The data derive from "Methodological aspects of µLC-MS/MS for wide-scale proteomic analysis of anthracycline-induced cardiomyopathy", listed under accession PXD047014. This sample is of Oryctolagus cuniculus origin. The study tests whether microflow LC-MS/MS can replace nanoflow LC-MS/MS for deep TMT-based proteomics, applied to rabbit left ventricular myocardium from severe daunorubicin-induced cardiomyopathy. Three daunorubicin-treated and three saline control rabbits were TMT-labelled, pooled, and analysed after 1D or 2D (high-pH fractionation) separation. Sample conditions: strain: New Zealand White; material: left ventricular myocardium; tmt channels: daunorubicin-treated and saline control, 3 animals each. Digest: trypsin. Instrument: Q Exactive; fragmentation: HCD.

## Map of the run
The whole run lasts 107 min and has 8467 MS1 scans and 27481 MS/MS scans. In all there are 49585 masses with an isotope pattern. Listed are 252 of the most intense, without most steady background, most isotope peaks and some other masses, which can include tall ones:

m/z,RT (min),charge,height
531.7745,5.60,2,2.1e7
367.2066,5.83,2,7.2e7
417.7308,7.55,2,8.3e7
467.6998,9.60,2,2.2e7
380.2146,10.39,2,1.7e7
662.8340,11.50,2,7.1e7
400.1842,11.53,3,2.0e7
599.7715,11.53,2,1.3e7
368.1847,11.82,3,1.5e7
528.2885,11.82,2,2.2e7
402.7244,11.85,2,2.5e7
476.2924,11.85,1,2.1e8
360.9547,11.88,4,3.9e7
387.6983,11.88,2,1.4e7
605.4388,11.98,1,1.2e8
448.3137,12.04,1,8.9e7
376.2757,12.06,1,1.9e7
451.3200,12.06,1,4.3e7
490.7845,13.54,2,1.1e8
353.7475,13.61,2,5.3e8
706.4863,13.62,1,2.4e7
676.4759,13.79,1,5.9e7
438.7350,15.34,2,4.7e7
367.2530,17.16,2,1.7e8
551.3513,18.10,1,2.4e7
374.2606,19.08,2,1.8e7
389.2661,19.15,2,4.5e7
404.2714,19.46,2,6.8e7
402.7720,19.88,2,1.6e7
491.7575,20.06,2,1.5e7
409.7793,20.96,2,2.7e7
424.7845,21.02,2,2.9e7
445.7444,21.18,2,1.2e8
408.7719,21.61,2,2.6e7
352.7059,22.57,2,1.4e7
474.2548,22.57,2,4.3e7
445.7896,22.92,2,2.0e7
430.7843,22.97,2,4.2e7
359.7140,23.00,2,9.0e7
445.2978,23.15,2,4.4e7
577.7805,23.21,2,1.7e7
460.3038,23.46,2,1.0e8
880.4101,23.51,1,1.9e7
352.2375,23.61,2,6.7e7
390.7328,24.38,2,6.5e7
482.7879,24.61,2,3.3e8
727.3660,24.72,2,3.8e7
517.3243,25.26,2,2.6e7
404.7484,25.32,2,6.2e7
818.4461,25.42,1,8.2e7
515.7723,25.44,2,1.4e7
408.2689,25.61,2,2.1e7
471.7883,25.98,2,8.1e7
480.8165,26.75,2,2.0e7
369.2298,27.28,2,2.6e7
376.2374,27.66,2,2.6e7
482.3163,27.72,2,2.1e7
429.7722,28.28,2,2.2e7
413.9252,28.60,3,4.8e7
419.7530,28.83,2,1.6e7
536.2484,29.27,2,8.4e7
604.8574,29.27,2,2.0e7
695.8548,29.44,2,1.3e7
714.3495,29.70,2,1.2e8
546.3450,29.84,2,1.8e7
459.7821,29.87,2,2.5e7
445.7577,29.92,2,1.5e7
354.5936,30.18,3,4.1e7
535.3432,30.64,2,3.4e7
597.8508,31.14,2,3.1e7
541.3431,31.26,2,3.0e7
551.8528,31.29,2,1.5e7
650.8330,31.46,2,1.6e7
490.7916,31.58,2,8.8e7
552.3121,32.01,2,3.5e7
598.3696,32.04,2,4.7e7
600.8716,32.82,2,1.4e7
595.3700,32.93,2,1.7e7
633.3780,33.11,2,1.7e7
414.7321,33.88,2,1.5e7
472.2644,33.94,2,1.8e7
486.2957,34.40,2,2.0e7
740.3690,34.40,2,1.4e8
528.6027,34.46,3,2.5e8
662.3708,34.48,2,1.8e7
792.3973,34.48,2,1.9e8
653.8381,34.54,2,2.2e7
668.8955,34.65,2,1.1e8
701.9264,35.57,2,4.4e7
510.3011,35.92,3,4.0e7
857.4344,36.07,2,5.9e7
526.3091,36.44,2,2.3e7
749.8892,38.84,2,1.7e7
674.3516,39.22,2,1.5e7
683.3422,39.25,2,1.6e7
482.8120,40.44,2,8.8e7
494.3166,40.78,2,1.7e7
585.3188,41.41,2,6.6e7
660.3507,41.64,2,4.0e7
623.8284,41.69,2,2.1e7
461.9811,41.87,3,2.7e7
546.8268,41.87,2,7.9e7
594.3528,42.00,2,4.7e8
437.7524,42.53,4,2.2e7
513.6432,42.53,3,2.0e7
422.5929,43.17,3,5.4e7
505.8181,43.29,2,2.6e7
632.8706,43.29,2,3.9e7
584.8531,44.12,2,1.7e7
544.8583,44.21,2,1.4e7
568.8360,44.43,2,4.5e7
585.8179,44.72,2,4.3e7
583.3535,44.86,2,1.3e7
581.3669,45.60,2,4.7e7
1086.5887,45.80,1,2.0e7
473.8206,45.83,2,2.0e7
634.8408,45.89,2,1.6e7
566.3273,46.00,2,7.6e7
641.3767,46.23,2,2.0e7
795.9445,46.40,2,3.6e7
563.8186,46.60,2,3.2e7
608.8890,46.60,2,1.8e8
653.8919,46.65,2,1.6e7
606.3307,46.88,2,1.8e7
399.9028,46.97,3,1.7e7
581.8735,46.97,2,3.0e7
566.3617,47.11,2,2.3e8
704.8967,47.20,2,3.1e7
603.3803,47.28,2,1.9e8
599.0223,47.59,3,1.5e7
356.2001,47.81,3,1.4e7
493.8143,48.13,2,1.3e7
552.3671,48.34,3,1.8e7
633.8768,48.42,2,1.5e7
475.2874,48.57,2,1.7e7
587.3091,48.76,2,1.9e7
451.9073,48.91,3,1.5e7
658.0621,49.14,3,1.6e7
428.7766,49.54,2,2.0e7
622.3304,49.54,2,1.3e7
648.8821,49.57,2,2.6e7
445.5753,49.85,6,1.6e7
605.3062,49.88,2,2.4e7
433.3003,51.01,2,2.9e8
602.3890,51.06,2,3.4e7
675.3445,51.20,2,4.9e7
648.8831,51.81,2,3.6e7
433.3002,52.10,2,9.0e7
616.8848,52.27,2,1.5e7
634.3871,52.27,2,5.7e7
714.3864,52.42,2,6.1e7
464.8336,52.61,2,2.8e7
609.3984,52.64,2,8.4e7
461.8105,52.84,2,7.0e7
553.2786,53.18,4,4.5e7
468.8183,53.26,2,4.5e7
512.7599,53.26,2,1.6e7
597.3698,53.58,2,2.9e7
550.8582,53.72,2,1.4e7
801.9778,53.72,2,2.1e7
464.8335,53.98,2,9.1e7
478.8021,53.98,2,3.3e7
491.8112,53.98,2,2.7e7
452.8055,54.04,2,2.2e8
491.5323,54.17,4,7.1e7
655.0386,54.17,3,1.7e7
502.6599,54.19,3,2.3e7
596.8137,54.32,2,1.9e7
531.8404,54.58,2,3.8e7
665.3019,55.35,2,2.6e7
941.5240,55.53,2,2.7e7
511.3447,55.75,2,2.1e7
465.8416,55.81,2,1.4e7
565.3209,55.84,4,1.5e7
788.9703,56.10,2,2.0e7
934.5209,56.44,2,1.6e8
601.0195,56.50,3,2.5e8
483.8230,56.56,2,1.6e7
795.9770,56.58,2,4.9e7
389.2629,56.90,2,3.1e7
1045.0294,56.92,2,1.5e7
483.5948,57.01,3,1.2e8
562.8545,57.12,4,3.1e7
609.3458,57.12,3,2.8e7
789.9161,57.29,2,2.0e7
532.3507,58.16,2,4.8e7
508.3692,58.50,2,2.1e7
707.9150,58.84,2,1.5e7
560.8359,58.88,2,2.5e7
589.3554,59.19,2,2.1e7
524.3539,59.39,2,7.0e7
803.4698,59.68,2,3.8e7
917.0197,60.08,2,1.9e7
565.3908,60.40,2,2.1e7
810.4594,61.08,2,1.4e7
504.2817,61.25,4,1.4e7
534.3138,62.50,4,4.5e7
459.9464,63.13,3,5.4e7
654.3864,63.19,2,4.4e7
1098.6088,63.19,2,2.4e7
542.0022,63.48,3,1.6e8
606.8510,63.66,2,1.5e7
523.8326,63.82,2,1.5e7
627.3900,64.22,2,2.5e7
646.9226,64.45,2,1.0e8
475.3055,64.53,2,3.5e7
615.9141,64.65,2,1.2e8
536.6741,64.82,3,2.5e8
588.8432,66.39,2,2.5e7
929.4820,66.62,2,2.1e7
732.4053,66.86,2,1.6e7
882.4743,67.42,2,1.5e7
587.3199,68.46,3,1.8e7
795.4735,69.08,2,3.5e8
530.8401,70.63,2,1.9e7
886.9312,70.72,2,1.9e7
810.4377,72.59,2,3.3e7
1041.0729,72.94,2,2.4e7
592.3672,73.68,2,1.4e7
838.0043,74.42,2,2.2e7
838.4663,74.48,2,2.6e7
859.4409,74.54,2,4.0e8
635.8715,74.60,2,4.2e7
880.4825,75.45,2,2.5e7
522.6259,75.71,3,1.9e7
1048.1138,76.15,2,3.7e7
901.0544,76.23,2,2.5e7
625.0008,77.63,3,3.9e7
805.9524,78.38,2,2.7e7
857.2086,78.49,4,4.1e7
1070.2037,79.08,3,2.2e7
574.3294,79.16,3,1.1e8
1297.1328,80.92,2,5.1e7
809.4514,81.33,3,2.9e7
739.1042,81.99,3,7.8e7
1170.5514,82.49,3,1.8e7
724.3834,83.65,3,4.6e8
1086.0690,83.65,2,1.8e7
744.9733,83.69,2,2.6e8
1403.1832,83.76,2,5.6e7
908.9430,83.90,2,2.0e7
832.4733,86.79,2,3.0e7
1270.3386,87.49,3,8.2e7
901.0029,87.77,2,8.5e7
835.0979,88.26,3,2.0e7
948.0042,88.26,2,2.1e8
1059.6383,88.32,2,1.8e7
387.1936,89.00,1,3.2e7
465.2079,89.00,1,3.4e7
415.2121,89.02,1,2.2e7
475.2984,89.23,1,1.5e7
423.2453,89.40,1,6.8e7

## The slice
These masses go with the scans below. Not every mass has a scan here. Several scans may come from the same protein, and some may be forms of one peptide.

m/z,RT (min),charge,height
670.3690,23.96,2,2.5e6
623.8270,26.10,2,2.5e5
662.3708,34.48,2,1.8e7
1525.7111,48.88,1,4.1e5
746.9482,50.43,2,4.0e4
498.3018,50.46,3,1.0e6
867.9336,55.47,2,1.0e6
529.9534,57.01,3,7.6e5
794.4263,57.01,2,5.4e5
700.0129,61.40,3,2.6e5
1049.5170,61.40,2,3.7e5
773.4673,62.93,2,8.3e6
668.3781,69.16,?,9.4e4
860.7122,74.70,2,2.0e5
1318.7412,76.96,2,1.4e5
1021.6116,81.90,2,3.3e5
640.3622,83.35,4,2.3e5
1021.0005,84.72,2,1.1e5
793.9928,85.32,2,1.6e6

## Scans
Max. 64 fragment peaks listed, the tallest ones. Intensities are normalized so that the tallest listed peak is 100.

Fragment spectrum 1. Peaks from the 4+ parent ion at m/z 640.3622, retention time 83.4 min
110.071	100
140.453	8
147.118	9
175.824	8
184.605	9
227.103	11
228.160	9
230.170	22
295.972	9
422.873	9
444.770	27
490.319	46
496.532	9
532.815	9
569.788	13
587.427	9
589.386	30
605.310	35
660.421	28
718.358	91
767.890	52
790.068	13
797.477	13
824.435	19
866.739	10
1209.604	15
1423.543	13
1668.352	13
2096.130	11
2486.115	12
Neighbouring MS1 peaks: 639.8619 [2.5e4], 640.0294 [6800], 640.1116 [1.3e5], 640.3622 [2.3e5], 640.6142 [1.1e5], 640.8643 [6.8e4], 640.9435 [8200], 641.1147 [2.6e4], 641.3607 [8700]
Peptide candidates:
* [TMT6plex]-K[TMT6plex]WDTC[Methylthio]APEVILHAVGGK[TMT6plex] with an M+1 precursor	0.99
What each peak is: 110.071: Imm-H, 227.103: int PE, 230.170: tag ion, 444.770: b3(2+), 490.319: y3, 569.788: b5(2+), 587.427: b1, 589.386: y4, 605.310: b6(2+), 660.421: y5, 718.358: b8(2+), 767.890: b9(2+), 797.477: y6, 824.435: b10(2+), 1209.604: b6

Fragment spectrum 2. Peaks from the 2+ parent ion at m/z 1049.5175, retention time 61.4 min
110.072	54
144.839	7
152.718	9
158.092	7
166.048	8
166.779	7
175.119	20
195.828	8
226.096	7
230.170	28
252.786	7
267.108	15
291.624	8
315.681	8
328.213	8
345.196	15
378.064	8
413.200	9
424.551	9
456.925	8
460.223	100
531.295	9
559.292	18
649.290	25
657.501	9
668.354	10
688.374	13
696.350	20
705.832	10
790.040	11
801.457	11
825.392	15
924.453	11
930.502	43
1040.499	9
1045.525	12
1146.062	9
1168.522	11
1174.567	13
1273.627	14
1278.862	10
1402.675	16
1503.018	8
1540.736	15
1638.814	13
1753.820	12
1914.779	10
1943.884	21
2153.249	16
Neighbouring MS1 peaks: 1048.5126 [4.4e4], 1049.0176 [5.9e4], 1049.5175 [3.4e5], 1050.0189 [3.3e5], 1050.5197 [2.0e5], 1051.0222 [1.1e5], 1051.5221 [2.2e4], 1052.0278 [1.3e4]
Peptide candidates:
* [TMT6plex]-DDVHEVEDELAQQVSR	0.99
What each peak is: 110.072: Imm-H, 158.092: y1-17, 175.119: y1, 230.170: tag ion, 267.108: int HE, 345.196: b1, 460.223: b2, 531.295: a3, 559.292: b3, 649.290: b9(2+), 668.354: a4, 688.374: y6, 696.350: b4, 705.832: b10(2+), 801.457: y7, 825.392: b5, 924.453: b6, 930.502: y8, 1040.499: p-18(2+), 1045.525: y9, 1168.522: b8, 1174.567: y10, 1273.627: y11, 1402.675: y12, 1638.814: y14, 1753.820: y15

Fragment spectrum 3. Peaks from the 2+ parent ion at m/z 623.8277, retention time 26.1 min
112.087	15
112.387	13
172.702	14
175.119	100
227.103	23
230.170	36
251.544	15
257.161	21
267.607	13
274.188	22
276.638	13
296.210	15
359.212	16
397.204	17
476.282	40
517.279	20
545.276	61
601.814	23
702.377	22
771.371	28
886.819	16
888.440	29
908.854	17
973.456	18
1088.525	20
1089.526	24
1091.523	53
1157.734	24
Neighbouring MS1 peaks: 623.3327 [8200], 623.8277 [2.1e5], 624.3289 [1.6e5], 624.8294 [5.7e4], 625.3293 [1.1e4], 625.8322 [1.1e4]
Peptide candidates:
* [TMT6plex]-EGEPETTVR	0.85
* something else	0.15
What each peak is: 112.087: Imm-R-17, 175.119: y1, 227.103: int EP, 230.170: tag ion, 257.161: y2-17, 274.188: y2, 359.212: b1, 476.282: y4, 517.279: a3, 545.276: b3, 702.377: y6, 771.371: b5, 888.440: y8

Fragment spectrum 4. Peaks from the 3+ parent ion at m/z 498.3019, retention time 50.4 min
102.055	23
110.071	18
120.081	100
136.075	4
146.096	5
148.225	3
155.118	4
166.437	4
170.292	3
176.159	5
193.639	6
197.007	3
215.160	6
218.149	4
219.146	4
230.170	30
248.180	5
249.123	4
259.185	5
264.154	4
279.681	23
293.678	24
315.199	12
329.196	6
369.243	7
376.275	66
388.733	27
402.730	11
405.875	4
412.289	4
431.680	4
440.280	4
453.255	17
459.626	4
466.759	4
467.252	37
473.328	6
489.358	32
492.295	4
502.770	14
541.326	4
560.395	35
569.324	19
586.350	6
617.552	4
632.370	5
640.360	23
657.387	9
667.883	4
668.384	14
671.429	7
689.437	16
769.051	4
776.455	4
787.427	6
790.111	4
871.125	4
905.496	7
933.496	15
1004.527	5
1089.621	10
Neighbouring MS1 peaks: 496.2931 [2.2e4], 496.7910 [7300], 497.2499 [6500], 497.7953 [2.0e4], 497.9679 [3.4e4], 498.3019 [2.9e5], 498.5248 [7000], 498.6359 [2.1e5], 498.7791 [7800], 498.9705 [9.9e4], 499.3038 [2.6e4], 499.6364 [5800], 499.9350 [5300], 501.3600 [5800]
Peptide candidates:
* [TMT6plex]-INEAFEALK[TMT6plex]	0.90
What each peak is: 102.055: Imm-E, 120.081: Imm-F, 230.170: tag ion, 376.275: y1, 489.358: y2, 492.295: p-18(3+), 560.395: y3, 569.324: b3-17, 586.350: b3, 640.360: b4-17, 657.387: b4, 671.429: y4-18, 689.437: y4, 787.427: b5-17, 905.496: a6, 933.496: b6, 1004.527: b7

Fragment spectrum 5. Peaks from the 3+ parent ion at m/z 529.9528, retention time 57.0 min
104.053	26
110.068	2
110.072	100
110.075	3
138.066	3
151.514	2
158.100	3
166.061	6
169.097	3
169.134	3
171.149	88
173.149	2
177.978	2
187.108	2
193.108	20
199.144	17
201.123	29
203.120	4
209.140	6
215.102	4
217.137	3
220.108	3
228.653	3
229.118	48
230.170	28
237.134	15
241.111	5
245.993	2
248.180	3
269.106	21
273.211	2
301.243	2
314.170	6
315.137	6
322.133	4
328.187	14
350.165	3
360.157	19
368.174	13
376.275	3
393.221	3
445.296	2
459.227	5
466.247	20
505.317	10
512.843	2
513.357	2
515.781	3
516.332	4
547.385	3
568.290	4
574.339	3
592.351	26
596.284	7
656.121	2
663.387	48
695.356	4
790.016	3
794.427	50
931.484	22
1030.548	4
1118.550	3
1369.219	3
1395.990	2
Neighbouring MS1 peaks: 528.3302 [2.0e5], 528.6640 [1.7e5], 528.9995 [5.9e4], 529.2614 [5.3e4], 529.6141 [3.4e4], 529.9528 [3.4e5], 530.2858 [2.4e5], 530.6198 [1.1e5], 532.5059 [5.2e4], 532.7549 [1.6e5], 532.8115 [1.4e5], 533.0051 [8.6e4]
Peptide candidates:
* VVDLMVHMASK[TMT6plex]E	0.99
What each peak is: 104.053: Imm-M, 110.072: Imm-H, 171.149: a2, 187.108: int VD-28, 199.144: b2, 201.123: int DL-28, 209.140: int VH-28, 215.102: int VD, 229.118: int DL, 230.170: tag ion, 237.134: int VH, 241.111: int HM-28, 269.106: int HM, 314.170: b3, 328.187: int VDL, 360.157: int DLM, 368.174: int MVH, 445.296: int SK[TMT6plex], 459.227: int VDLM, 466.247: y6(2+), 505.317: y2, 515.781: y7(2+), 516.332: int ASK[TMT6plex], 574.339: y3-18, 592.351: y3, 663.387: y4, 695.356: y10(2+), 794.427: b7, 931.484: y6, 1030.548: y7

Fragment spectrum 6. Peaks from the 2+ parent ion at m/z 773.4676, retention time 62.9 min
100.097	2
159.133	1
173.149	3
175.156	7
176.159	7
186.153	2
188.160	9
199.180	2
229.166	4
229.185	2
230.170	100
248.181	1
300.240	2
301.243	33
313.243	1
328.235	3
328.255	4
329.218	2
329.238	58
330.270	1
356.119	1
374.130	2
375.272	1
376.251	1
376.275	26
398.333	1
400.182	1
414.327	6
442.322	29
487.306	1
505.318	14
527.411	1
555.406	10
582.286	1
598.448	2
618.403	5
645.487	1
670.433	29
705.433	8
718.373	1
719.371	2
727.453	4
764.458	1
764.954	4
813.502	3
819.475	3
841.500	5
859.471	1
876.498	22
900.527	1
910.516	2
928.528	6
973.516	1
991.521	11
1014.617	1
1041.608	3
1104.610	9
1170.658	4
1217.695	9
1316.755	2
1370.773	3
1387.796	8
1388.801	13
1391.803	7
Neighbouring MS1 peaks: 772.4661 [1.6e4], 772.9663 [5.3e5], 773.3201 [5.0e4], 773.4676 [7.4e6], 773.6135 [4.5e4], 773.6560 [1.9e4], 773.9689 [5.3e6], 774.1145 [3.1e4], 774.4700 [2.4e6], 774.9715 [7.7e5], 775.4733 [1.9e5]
Peptide candidates:
* [TMT6plex]-VILDGNSLEK[TMT6plex]	0.99
What each peak is: 230.170: tag ion, 301.243: a1, 329.238: b1, 374.130: int DGNS, 376.275: y1, 400.182: int LDGN, 414.327: a2, 442.322: b2, 487.306: y2-18, 505.318: y2, 527.411: a3, 555.406: b3, 618.403: y3, 670.433: b4, 705.433: y4, 727.453: b5, 764.458: p-18(2+), 764.954: p-17(2+), 813.502: a6, 819.475: y5, 841.500: b6, 859.471: y6-17, 876.498: y6, 910.516: b7-18, 928.528: b7, 973.516: y7-18, 991.521: y7, 1041.608: b8, 1104.610: y8, 1170.658: b9, 1217.695: y9

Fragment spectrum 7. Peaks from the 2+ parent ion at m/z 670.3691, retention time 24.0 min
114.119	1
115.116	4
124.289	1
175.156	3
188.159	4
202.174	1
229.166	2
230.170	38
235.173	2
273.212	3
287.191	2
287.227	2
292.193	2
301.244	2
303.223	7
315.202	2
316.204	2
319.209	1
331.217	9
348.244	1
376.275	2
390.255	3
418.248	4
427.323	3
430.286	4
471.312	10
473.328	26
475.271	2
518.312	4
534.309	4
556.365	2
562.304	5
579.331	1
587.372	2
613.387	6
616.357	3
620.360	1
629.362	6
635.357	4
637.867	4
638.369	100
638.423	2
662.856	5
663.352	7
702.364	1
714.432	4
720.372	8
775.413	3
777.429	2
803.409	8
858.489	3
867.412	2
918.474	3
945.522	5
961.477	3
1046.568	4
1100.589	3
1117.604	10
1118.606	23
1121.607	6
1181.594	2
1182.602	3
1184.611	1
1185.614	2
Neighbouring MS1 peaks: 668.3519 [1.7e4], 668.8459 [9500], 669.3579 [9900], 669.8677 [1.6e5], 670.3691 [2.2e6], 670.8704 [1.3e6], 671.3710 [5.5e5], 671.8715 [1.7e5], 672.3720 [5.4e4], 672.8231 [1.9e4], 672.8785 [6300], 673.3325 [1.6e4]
Peptide candidates:
* [TMT6plex]-TSGSTGM[Oxidation]PK[TMT6plex]	0.99
What each peak is: 230.170: tag ion, 303.223: a1, 331.217: b1, 376.275: y1, 390.255: a2, 418.248: b2, 473.328: y2, 475.271: b3, 534.309: a4, 556.365: y3-64, 562.304: b4, 613.387: y4-64, 620.360: y3, 635.357: a5, 638.369: p-64(2+), 663.352: b5, 702.364: b6-18, 714.432: y5-64, 720.372: b6, 803.409: b7-64, 858.489: y7-64, 867.412: b7, 945.522: y8-64

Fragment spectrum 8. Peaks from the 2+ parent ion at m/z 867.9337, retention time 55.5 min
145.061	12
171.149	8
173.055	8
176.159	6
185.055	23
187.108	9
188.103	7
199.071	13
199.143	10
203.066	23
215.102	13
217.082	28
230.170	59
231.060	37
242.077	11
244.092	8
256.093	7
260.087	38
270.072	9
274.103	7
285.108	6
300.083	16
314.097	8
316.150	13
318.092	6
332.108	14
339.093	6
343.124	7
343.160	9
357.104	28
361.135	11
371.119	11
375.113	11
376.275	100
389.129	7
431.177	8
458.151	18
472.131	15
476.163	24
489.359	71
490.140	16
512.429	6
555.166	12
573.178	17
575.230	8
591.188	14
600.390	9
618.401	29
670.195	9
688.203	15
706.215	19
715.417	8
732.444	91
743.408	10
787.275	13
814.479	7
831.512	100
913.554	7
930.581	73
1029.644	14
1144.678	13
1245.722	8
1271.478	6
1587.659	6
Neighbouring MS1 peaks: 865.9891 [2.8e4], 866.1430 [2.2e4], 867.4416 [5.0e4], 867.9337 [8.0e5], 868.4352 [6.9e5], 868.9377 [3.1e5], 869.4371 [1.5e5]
Peptide candidates:
* DDSGDTDVVVNELK[TMT6plex]	0.99
What each peak is: 145.061: int SG, 171.149: int VV-28, 173.055: int GD, 187.108: int DV-28, 199.071: int DT-18, 199.143: int VV, 203.066: a2, 215.102: int DV, 217.082: int DT, 230.170: tag ion, 231.060: b2, 242.077: int DSG-18, 244.092: int NE, 256.093: int GDT-18, 260.087: int DSG, 274.103: int GDT, 300.083: b3-18, 314.097: int DTD-18, 316.150: int TDV, 318.092: b3, 332.108: int DTD, 343.160: int VNE, 357.104: b4-18, 361.135: int SGDT, 375.113: b4, 376.275: y1, 389.129: int GDTD, 431.177: int DTDV, 472.131: b5-18, 489.359: y2, 490.140: b5, 573.178: b6-18, 591.188: b6, 600.390: y3-18, 618.401: y3, 688.203: b7-18, 706.215: b7, 715.417: y4-17, 732.444: y4, 787.275: b8-18, 814.479: y5-17, 831.512: y5, 913.554: y6-17, 930.581: y6, 1029.644: y7, 1144.678: y8, 1245.722: y9

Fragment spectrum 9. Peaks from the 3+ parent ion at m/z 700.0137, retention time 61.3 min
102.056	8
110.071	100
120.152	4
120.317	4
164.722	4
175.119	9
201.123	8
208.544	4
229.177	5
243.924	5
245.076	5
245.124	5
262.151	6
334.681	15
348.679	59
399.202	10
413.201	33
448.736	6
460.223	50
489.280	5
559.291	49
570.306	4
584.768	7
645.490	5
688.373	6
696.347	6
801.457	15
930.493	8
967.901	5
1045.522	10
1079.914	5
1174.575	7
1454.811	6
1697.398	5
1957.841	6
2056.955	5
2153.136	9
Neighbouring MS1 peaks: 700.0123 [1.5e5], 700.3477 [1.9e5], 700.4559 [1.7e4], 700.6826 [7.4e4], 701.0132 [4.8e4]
Same neutral mass as scan 2, at another charge and at about the same time. Recurring here: scan 2's b3, b4, y1, y6, y7, y8, y9 and y10.
Peptide candidates:
* [TMT6plex]-DDVHEVEDELAQQVSR	0.99
What each peak is: 102.056: Imm-E, 110.071: Imm-H, 175.119: y1, 245.076: int ED, 245.124: y2-17, 262.151: y2, 348.679: b4(2+), 413.201: b5(2+), 460.223: b2, 489.280: y4, 559.291: b3, 584.768: b8(2+), 688.373: y6, 696.347: b4, 801.457: y7, 930.493: y8, 1045.522: y9, 1174.575: y10

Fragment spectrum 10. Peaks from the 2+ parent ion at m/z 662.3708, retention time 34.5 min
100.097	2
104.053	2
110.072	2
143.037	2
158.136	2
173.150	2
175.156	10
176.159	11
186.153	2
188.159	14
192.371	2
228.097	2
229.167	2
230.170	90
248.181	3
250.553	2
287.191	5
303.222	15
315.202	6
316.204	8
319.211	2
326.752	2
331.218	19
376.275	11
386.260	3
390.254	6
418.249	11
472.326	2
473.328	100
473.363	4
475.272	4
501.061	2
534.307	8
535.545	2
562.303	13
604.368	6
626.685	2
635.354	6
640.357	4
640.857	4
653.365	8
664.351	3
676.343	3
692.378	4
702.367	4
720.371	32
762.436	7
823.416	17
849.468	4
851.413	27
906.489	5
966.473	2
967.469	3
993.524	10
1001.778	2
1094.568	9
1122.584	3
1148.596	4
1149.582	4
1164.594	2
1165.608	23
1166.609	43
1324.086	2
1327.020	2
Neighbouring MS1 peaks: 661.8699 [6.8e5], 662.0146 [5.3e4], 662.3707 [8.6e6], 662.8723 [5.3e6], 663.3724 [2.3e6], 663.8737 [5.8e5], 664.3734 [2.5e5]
Relative to scan 7, the neutral mass is about 16.00 Da lighter. Shared peaks include scan 7's b1, b2, b3, b4, b6, y1 and y2. Moved by the same mass: that scan's b7 to 851.413, y3 to 604.368.
Peptide candidates:
* [TMT6plex]-TSGSTGMPK[TMT6plex]	0.99
What each peak is: 104.053: Imm-M, 230.170: tag ion, 303.222: a1, 331.218: b1, 376.275: y1, 390.254: a2, 418.249: b2, 473.328: y2, 475.272: b3, 534.307: a4, 562.303: b4, 604.368: y3, 653.365: p-18(2+), 692.378: a6, 702.367: b6-18, 720.371: b6, 762.436: y5, 823.416: a7, 849.468: y6, 851.413: b7, 906.489: y7, 993.524: y8

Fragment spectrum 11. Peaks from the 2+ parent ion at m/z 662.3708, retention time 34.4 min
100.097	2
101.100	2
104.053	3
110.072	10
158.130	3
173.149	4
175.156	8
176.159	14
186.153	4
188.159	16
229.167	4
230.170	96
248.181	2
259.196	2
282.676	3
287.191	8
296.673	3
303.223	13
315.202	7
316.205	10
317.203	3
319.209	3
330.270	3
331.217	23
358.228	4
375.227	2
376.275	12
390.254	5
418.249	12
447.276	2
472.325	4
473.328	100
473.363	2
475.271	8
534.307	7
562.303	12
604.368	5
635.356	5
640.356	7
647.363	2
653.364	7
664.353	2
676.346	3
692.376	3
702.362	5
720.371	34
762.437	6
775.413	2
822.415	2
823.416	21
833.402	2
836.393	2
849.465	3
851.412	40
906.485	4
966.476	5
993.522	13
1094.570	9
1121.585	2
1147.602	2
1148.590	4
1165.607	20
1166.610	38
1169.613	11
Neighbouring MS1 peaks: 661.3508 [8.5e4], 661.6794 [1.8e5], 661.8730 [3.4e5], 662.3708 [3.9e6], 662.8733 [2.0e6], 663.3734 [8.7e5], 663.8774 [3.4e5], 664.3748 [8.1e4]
Same precursor as scan 10 and at about the same time. Shared peaks include that scan's b7, y1, y2, y3, y5, y6, y7 and y8.
Peptide candidates:
* [TMT6plex]-TSGSTGMPK[TMT6plex]	0.99
What each peak is: 104.053: Imm-M, 230.170: tag ion, 303.223: a1, 331.217: b1, 376.275: y1, 390.254: a2, 418.249: b2, 447.276: a3, 473.328: y2, 475.271: b3, 534.307: a4, 562.303: b4, 604.368: y3, 653.364: p-18(2+), 692.376: a6, 702.362: b6-18, 720.371: b6, 762.437: y5, 823.416: a7, 833.402: b7-18, 849.465: y6, 851.412: b7, 906.485: y7, 993.522: y8

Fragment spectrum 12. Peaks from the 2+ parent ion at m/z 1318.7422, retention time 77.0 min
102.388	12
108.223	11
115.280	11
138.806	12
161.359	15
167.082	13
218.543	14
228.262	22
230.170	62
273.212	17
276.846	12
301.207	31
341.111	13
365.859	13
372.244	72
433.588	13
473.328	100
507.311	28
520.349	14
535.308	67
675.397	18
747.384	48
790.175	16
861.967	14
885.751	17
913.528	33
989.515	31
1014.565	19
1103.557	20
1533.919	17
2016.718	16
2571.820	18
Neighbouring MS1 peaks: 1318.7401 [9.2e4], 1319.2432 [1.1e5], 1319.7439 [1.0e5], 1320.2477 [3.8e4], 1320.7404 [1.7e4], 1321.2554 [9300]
Peptide candidates:
* [TMT6plex]-AAYPDLENPPLLVTPSQQPK[TMT6plex]	0.90
What each peak is: 230.170: tag ion, 273.212: a1, 301.207: b1, 372.244: b2, 473.328: y2, 507.311: a3, 520.349: int PPLLV, 535.308: b3, 747.384: b5, 913.528: y6, 989.515: b7, 1103.557: b8, 1533.919: y12

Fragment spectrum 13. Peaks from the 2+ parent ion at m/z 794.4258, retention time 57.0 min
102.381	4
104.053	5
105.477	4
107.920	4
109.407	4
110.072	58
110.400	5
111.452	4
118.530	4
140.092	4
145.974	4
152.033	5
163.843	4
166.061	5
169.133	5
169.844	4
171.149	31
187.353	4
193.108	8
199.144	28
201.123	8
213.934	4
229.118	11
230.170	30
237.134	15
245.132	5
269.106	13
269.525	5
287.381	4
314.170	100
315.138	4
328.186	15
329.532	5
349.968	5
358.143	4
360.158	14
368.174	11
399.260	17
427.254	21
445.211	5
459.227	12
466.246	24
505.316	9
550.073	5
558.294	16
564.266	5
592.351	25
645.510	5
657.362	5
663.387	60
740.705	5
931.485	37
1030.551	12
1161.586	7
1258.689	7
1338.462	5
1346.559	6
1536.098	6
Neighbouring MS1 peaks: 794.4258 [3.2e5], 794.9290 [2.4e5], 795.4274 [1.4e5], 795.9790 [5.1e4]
Same neutral mass as scan 5, at another charge and at about the same time. Shared peaks include that scan's b2, b3, y2, y3, y4, y6, y6(2+) and y7.
Peptide candidates:
* VVDLMVHMASK[TMT6plex]E	0.99
What each peak is: 104.053: Imm-M, 110.072: Imm-H, 171.149: a2, 199.144: b2, 201.123: int DL-28, 229.118: int DL, 230.170: tag ion, 237.134: int VH, 245.132: int LM, 269.106: int HM, 314.170: b3, 328.186: int VDL, 360.158: int DLM, 368.174: int MVH, 399.260: a4, 427.254: b4, 459.227: int VDLM, 466.246: y6(2+), 505.316: y2, 558.294: b5, 592.351: y3, 657.362: b6, 663.387: y4, 931.485: y6, 1030.551: y7, 1161.586: y8

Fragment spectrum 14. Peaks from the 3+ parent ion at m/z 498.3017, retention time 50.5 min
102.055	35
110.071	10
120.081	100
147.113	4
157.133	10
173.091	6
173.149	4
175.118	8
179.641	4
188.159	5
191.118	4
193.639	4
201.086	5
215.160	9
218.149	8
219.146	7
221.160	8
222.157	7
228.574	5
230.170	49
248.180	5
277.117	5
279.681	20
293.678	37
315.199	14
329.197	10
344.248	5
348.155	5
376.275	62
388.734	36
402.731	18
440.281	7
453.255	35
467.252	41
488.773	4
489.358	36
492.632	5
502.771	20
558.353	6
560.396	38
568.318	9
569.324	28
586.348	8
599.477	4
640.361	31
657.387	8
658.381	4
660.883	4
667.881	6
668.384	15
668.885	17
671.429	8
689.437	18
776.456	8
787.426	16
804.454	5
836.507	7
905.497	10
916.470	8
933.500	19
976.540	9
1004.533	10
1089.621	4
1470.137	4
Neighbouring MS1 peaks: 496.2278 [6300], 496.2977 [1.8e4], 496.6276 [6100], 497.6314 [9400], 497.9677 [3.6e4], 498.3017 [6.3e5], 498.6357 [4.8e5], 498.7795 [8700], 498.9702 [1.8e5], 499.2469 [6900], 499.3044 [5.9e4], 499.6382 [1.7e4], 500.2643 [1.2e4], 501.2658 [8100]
The same precursor as scan 4 and at about the same time. Shared peaks include scan 4's b3, b4, b6, b7, y1, y2, y3 and y4.
Peptide candidates:
* [TMT6plex]-INEAFEALK[TMT6plex]	0.90
What each peak is: 102.055: Imm-E, 120.081: Imm-F, 173.091: int EA-28, 201.086: int EA, 230.170: tag ion, 277.117: int FE, 348.155: int EAF, 376.275: y1, 489.358: y2, 558.353: a3, 560.396: y3, 568.318: b3-18, 569.324: b3-17, 586.348: b3, 640.361: b4-17, 657.387: b4, 671.429: y4-18, 689.437: y4, 776.456: a5, 787.426: b5-17, 804.454: b5, 836.507: y5, 905.497: a6, 916.470: b6-17, 933.500: b6, 976.540: a7, 1004.533: b7

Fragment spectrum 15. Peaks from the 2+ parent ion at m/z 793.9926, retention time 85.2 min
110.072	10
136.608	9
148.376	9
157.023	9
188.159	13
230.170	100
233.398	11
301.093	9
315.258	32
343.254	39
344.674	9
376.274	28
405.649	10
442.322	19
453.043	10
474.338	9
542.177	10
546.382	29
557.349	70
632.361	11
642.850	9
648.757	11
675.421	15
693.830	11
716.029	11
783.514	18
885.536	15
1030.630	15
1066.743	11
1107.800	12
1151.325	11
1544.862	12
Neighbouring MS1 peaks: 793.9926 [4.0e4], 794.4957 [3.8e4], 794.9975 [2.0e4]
Peptide candidates:
* [TMT6plex]-LVDLLEEGLK[TMT6plex]	0.99
What each peak is: 230.170: tag ion, 315.258: a1, 343.254: b1, 376.274: y1, 442.322: b2, 546.382: y3, 557.349: b3, 675.421: y4, 783.514: b5, 1030.630: y7

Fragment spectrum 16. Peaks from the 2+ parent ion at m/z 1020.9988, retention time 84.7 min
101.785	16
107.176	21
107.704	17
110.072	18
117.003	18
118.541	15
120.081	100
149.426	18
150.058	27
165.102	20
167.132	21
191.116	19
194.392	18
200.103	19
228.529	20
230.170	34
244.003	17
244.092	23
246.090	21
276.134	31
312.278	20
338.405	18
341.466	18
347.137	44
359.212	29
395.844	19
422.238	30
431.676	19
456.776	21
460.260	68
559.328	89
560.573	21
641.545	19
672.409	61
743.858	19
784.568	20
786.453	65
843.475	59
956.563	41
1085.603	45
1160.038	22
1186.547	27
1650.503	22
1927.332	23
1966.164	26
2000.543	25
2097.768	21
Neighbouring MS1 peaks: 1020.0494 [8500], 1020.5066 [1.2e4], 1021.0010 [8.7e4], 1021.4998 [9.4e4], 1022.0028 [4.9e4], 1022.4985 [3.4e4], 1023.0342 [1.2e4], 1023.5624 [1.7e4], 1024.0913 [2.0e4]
Peptide candidates:
* [TMT6plex]-ETVINGLENMGAAFQSM	0.99
What each peak is: 120.081: Imm-F, 150.058: y1, 200.103: int GAA, 230.170: tag ion, 244.092: int EN, 246.090: int NM, 276.134: int FQ, 347.137: y3-18, 359.212: b1, 460.260: b2, 559.328: b3, 672.409: b4, 786.453: b5, 843.475: b6, 956.563: b7, 1085.603: b8

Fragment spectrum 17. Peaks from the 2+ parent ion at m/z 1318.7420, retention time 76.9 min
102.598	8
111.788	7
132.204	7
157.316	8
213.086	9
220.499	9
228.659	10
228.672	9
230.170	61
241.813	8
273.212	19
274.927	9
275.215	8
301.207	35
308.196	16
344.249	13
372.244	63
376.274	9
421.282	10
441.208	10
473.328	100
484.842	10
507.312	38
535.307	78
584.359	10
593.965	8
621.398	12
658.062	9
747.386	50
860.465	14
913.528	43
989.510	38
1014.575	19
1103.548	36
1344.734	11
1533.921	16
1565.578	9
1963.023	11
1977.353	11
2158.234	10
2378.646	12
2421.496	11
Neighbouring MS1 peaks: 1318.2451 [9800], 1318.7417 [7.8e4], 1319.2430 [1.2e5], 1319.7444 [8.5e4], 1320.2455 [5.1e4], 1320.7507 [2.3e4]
Same precursor as scan 12 and at about the same time. Shared peaks include scan 12's b2, b3, b5, b7, b8, y2, y6 and y12.
Peptide candidates:
* [TMT6plex]-AAYPDLENPPLLVTPSQQPK[TMT6plex]	0.99
What each peak is: 213.086: int PD, 230.170: tag ion, 273.212: a1, 301.207: b1, 308.196: int PPL, 344.249: a2, 372.244: b2, 376.274: y1, 421.282: int PPLL, 441.208: int PSQQ, 473.328: y2, 507.312: a3, 535.307: b3, 584.359: y3-17, 621.398: int PPLLVT, 747.386: b5, 860.465: b6, 913.528: y6, 989.510: b7, 1014.575: y7, 1103.548: b8, 1533.921: y12

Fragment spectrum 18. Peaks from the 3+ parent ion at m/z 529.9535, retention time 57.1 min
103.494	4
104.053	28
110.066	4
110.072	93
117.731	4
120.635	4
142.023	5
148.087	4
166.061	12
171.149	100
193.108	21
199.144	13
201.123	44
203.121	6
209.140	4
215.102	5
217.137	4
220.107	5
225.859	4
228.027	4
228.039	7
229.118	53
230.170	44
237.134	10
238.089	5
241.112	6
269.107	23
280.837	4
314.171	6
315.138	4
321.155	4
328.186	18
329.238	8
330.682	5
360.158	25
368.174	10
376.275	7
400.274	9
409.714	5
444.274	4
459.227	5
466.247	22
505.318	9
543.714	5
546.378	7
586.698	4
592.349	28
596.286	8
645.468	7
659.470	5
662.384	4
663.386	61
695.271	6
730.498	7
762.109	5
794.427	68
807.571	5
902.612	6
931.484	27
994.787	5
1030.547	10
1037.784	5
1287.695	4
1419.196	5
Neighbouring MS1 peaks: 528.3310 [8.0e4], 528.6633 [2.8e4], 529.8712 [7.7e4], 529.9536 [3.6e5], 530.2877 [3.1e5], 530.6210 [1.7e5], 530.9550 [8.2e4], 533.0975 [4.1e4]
The same neutral mass as scan 13, in a different charge state and at about the same time. Shared peaks include scan 13's b2, b3, y2, y3, y4, y6, y6(2+) and y7.
Peptide candidates:
* VVDLMVHMASK[TMT6plex]E	0.99
What each peak is: 104.053: Imm-M, 110.072: Imm-H, 171.149: a2, 199.144: b2, 201.123: int DL-28, 209.140: int VH-28, 215.102: int VD, 229.118: int DL, 230.170: tag ion, 237.134: int VH, 241.112: int HM-28, 269.107: int HM, 314.171: b3, 328.186: int VDL, 360.158: int DLM, 368.174: int MVH, 459.227: int VDLM, 466.247: y6(2+), 505.318: y2, 592.349: y3, 663.386: y4, 794.427: b7, 931.484: y6, 1030.547: y7

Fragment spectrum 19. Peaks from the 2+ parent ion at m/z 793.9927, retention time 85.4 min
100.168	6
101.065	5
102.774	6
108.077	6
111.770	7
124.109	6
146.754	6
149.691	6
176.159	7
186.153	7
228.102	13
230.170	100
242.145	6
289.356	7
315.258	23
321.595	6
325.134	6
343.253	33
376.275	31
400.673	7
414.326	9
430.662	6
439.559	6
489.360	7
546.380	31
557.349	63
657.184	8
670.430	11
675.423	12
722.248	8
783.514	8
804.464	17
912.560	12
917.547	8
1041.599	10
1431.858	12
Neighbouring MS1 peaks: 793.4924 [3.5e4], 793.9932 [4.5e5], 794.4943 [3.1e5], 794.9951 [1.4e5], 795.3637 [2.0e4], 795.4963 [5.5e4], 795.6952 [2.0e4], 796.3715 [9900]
The same precursor as scan 15 and at about the same time. The peaks in common include scan 15's b1, b3, b5, y1, y3 and y4.
Peptide candidates:
* [TMT6plex]-LVDLLEEGLK[TMT6plex]	0.99
What each peak is: 230.170: tag ion, 315.258: a1, 343.253: b1, 376.275: y1, 414.326: a2, 489.360: y2, 546.380: y3, 557.349: b3, 670.430: b4, 675.423: y4, 783.514: b5, 804.464: y5, 912.560: b6, 917.547: y6, 1041.599: b7

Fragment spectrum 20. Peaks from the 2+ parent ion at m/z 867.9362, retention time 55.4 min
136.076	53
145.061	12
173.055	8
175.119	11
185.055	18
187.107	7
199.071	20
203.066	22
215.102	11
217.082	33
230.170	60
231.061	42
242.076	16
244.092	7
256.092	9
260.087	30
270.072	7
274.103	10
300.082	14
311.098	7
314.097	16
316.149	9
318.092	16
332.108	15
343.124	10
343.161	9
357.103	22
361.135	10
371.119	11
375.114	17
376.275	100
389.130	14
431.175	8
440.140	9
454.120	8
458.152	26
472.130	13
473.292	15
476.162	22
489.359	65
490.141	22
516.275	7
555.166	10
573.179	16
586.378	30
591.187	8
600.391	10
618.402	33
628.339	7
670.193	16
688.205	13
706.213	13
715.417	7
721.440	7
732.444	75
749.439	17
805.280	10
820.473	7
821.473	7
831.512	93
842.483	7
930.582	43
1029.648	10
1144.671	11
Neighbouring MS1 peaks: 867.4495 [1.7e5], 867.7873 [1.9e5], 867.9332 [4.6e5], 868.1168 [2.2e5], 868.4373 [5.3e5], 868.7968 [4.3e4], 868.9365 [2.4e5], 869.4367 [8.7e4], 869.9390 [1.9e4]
Same precursor as scan 8 and at about the same time. The peaks in common include that scan's y1, y2, y3, y4, y5, y6, y7 and y8.
Peptide candidates:
* DDSGDTDVVVNELK[TMT6plex]	0.99
What each peak is: 145.061: int SG, 173.055: int GD, 187.107: int DV-28, 199.071: int DT-18, 203.066: a2, 215.102: int DV, 217.082: int DT, 230.170: tag ion, 231.061: b2, 242.076: int DSG-18, 244.092: int NE, 256.092: int GDT-18, 260.087: int DSG, 274.103: int GDT, 300.082: b3-18, 314.097: int DTD-18, 316.149: int TDV, 318.092: b3, 332.108: int DTD, 343.161: int VNE, 357.103: b4-18, 361.135: int SGDT, 375.114: b4, 376.275: y1, 389.130: int GDTD, 431.175: int DTDV, 472.130: b5-18, 489.359: y2, 490.141: b5, 573.179: b6-18, 591.187: b6, 600.391: y3-18, 618.402: y3, 688.205: b7-18, 706.213: b7, 715.417: y4-17, 732.444: y4, 805.280: b8, 831.512: y5, 930.582: y6, 1029.648: y7, 1144.671: y8

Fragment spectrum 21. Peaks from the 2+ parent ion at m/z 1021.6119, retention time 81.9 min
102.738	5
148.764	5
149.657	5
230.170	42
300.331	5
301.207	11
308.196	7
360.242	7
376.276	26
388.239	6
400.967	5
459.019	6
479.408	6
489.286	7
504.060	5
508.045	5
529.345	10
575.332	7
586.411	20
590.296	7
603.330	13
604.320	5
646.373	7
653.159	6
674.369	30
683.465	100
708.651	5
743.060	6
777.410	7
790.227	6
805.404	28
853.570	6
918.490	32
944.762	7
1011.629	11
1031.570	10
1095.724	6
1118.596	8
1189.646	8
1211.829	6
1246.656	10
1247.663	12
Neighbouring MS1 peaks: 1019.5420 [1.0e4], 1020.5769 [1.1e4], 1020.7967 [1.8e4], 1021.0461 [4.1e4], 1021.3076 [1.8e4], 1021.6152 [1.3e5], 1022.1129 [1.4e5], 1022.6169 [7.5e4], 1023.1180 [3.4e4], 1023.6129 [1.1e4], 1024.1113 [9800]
Peptide candidates:
* [TMT6plex]-ASTNAMLISAGLPPLK[TMT6plex]	0.99
What each peak is: 230.170: tag ion, 301.207: b1, 308.196: int LPP, 360.242: a2, 376.276: y1, 388.239: b2, 489.286: b3, 575.332: a4, 586.411: y3, 603.330: b4, 646.373: a5, 674.369: b5, 683.465: y4, 777.410: a6, 805.404: b6, 853.570: y6, 918.490: b7, 1011.629: y8, 1031.570: b8, 1118.596: b9, 1189.646: b10, 1246.656: b11, 1247.663: b11 isotope

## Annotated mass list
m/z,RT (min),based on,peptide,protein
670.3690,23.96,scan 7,[TMT6plex]-TSGSTGM[Oxidation]PK[TMT6plex],ACSS1
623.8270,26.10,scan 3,[TMT6plex]-EGEPETTVR,Uncharacterized protein (G1SS91)
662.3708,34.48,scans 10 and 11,[TMT6plex]-TSGSTGMPK[TMT6plex],ACSS1
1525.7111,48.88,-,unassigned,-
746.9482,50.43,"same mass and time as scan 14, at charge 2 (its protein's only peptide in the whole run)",[TMT6plex]-INEAFEALK[TMT6plex],MYF6 (rests on one peptide)
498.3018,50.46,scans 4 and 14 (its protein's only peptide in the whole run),[TMT6plex]-INEAFEALK[TMT6plex],MYF6 (rests on one peptide)
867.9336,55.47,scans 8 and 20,DDSGDTDVVVNELK[TMT6plex],ACSS1
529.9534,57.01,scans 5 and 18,VVDLMVHMASK[TMT6plex]E,GAPDH
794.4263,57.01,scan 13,VVDLMVHMASK[TMT6plex]E,GAPDH
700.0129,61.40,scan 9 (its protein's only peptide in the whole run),[TMT6plex]-DDVHEVEDELAQQVSR,ADD3 (rests on one peptide)
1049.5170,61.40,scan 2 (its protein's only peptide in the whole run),[TMT6plex]-DDVHEVEDELAQQVSR,ADD3 (rests on one peptide)
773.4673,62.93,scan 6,[TMT6plex]-VILDGNSLEK[TMT6plex],PTGR2
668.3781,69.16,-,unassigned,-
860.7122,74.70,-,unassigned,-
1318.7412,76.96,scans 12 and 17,[TMT6plex]-AAYPDLENPPLLVTPSQQPK[TMT6plex],RARS1
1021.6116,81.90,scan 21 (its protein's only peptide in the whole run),[TMT6plex]-ASTNAMLISAGLPPLK[TMT6plex],DHX15 (rests on one peptide)
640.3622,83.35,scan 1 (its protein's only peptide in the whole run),[TMT6plex]-K[TMT6plex]WDTC[Methylthio]APEVILHAVGGK[TMT6plex] with an M+1 precursor,BPNT1 (rests on one peptide)
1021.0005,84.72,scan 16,[TMT6plex]-ETVINGLENMGAAFQSM,PTGR2
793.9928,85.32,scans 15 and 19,[TMT6plex]-LVDLLEEGLK[TMT6plex],RARS1

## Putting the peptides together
- Scans 6 and 16: 2 peptides of Prostaglandin reductase 2 (PTGR2, G1SRP8). These scans cover residues 107-116 and 316-332 of its 351 residues.
- Scans 7, 8, 10, 11 and 20: 2 peptides of Propionate--CoA ligase (ACSS1, G1T4S6). These scans cover residues 236-244 and 542-555 of its 631 residues.
- Scans 12, 15, 17 and 19: 2 peptides of Arginine--tRNA ligase, cytoplasmic (RARS1, G1TA11). These scans cover residues 90-109 and 462-471 of its 660 residues.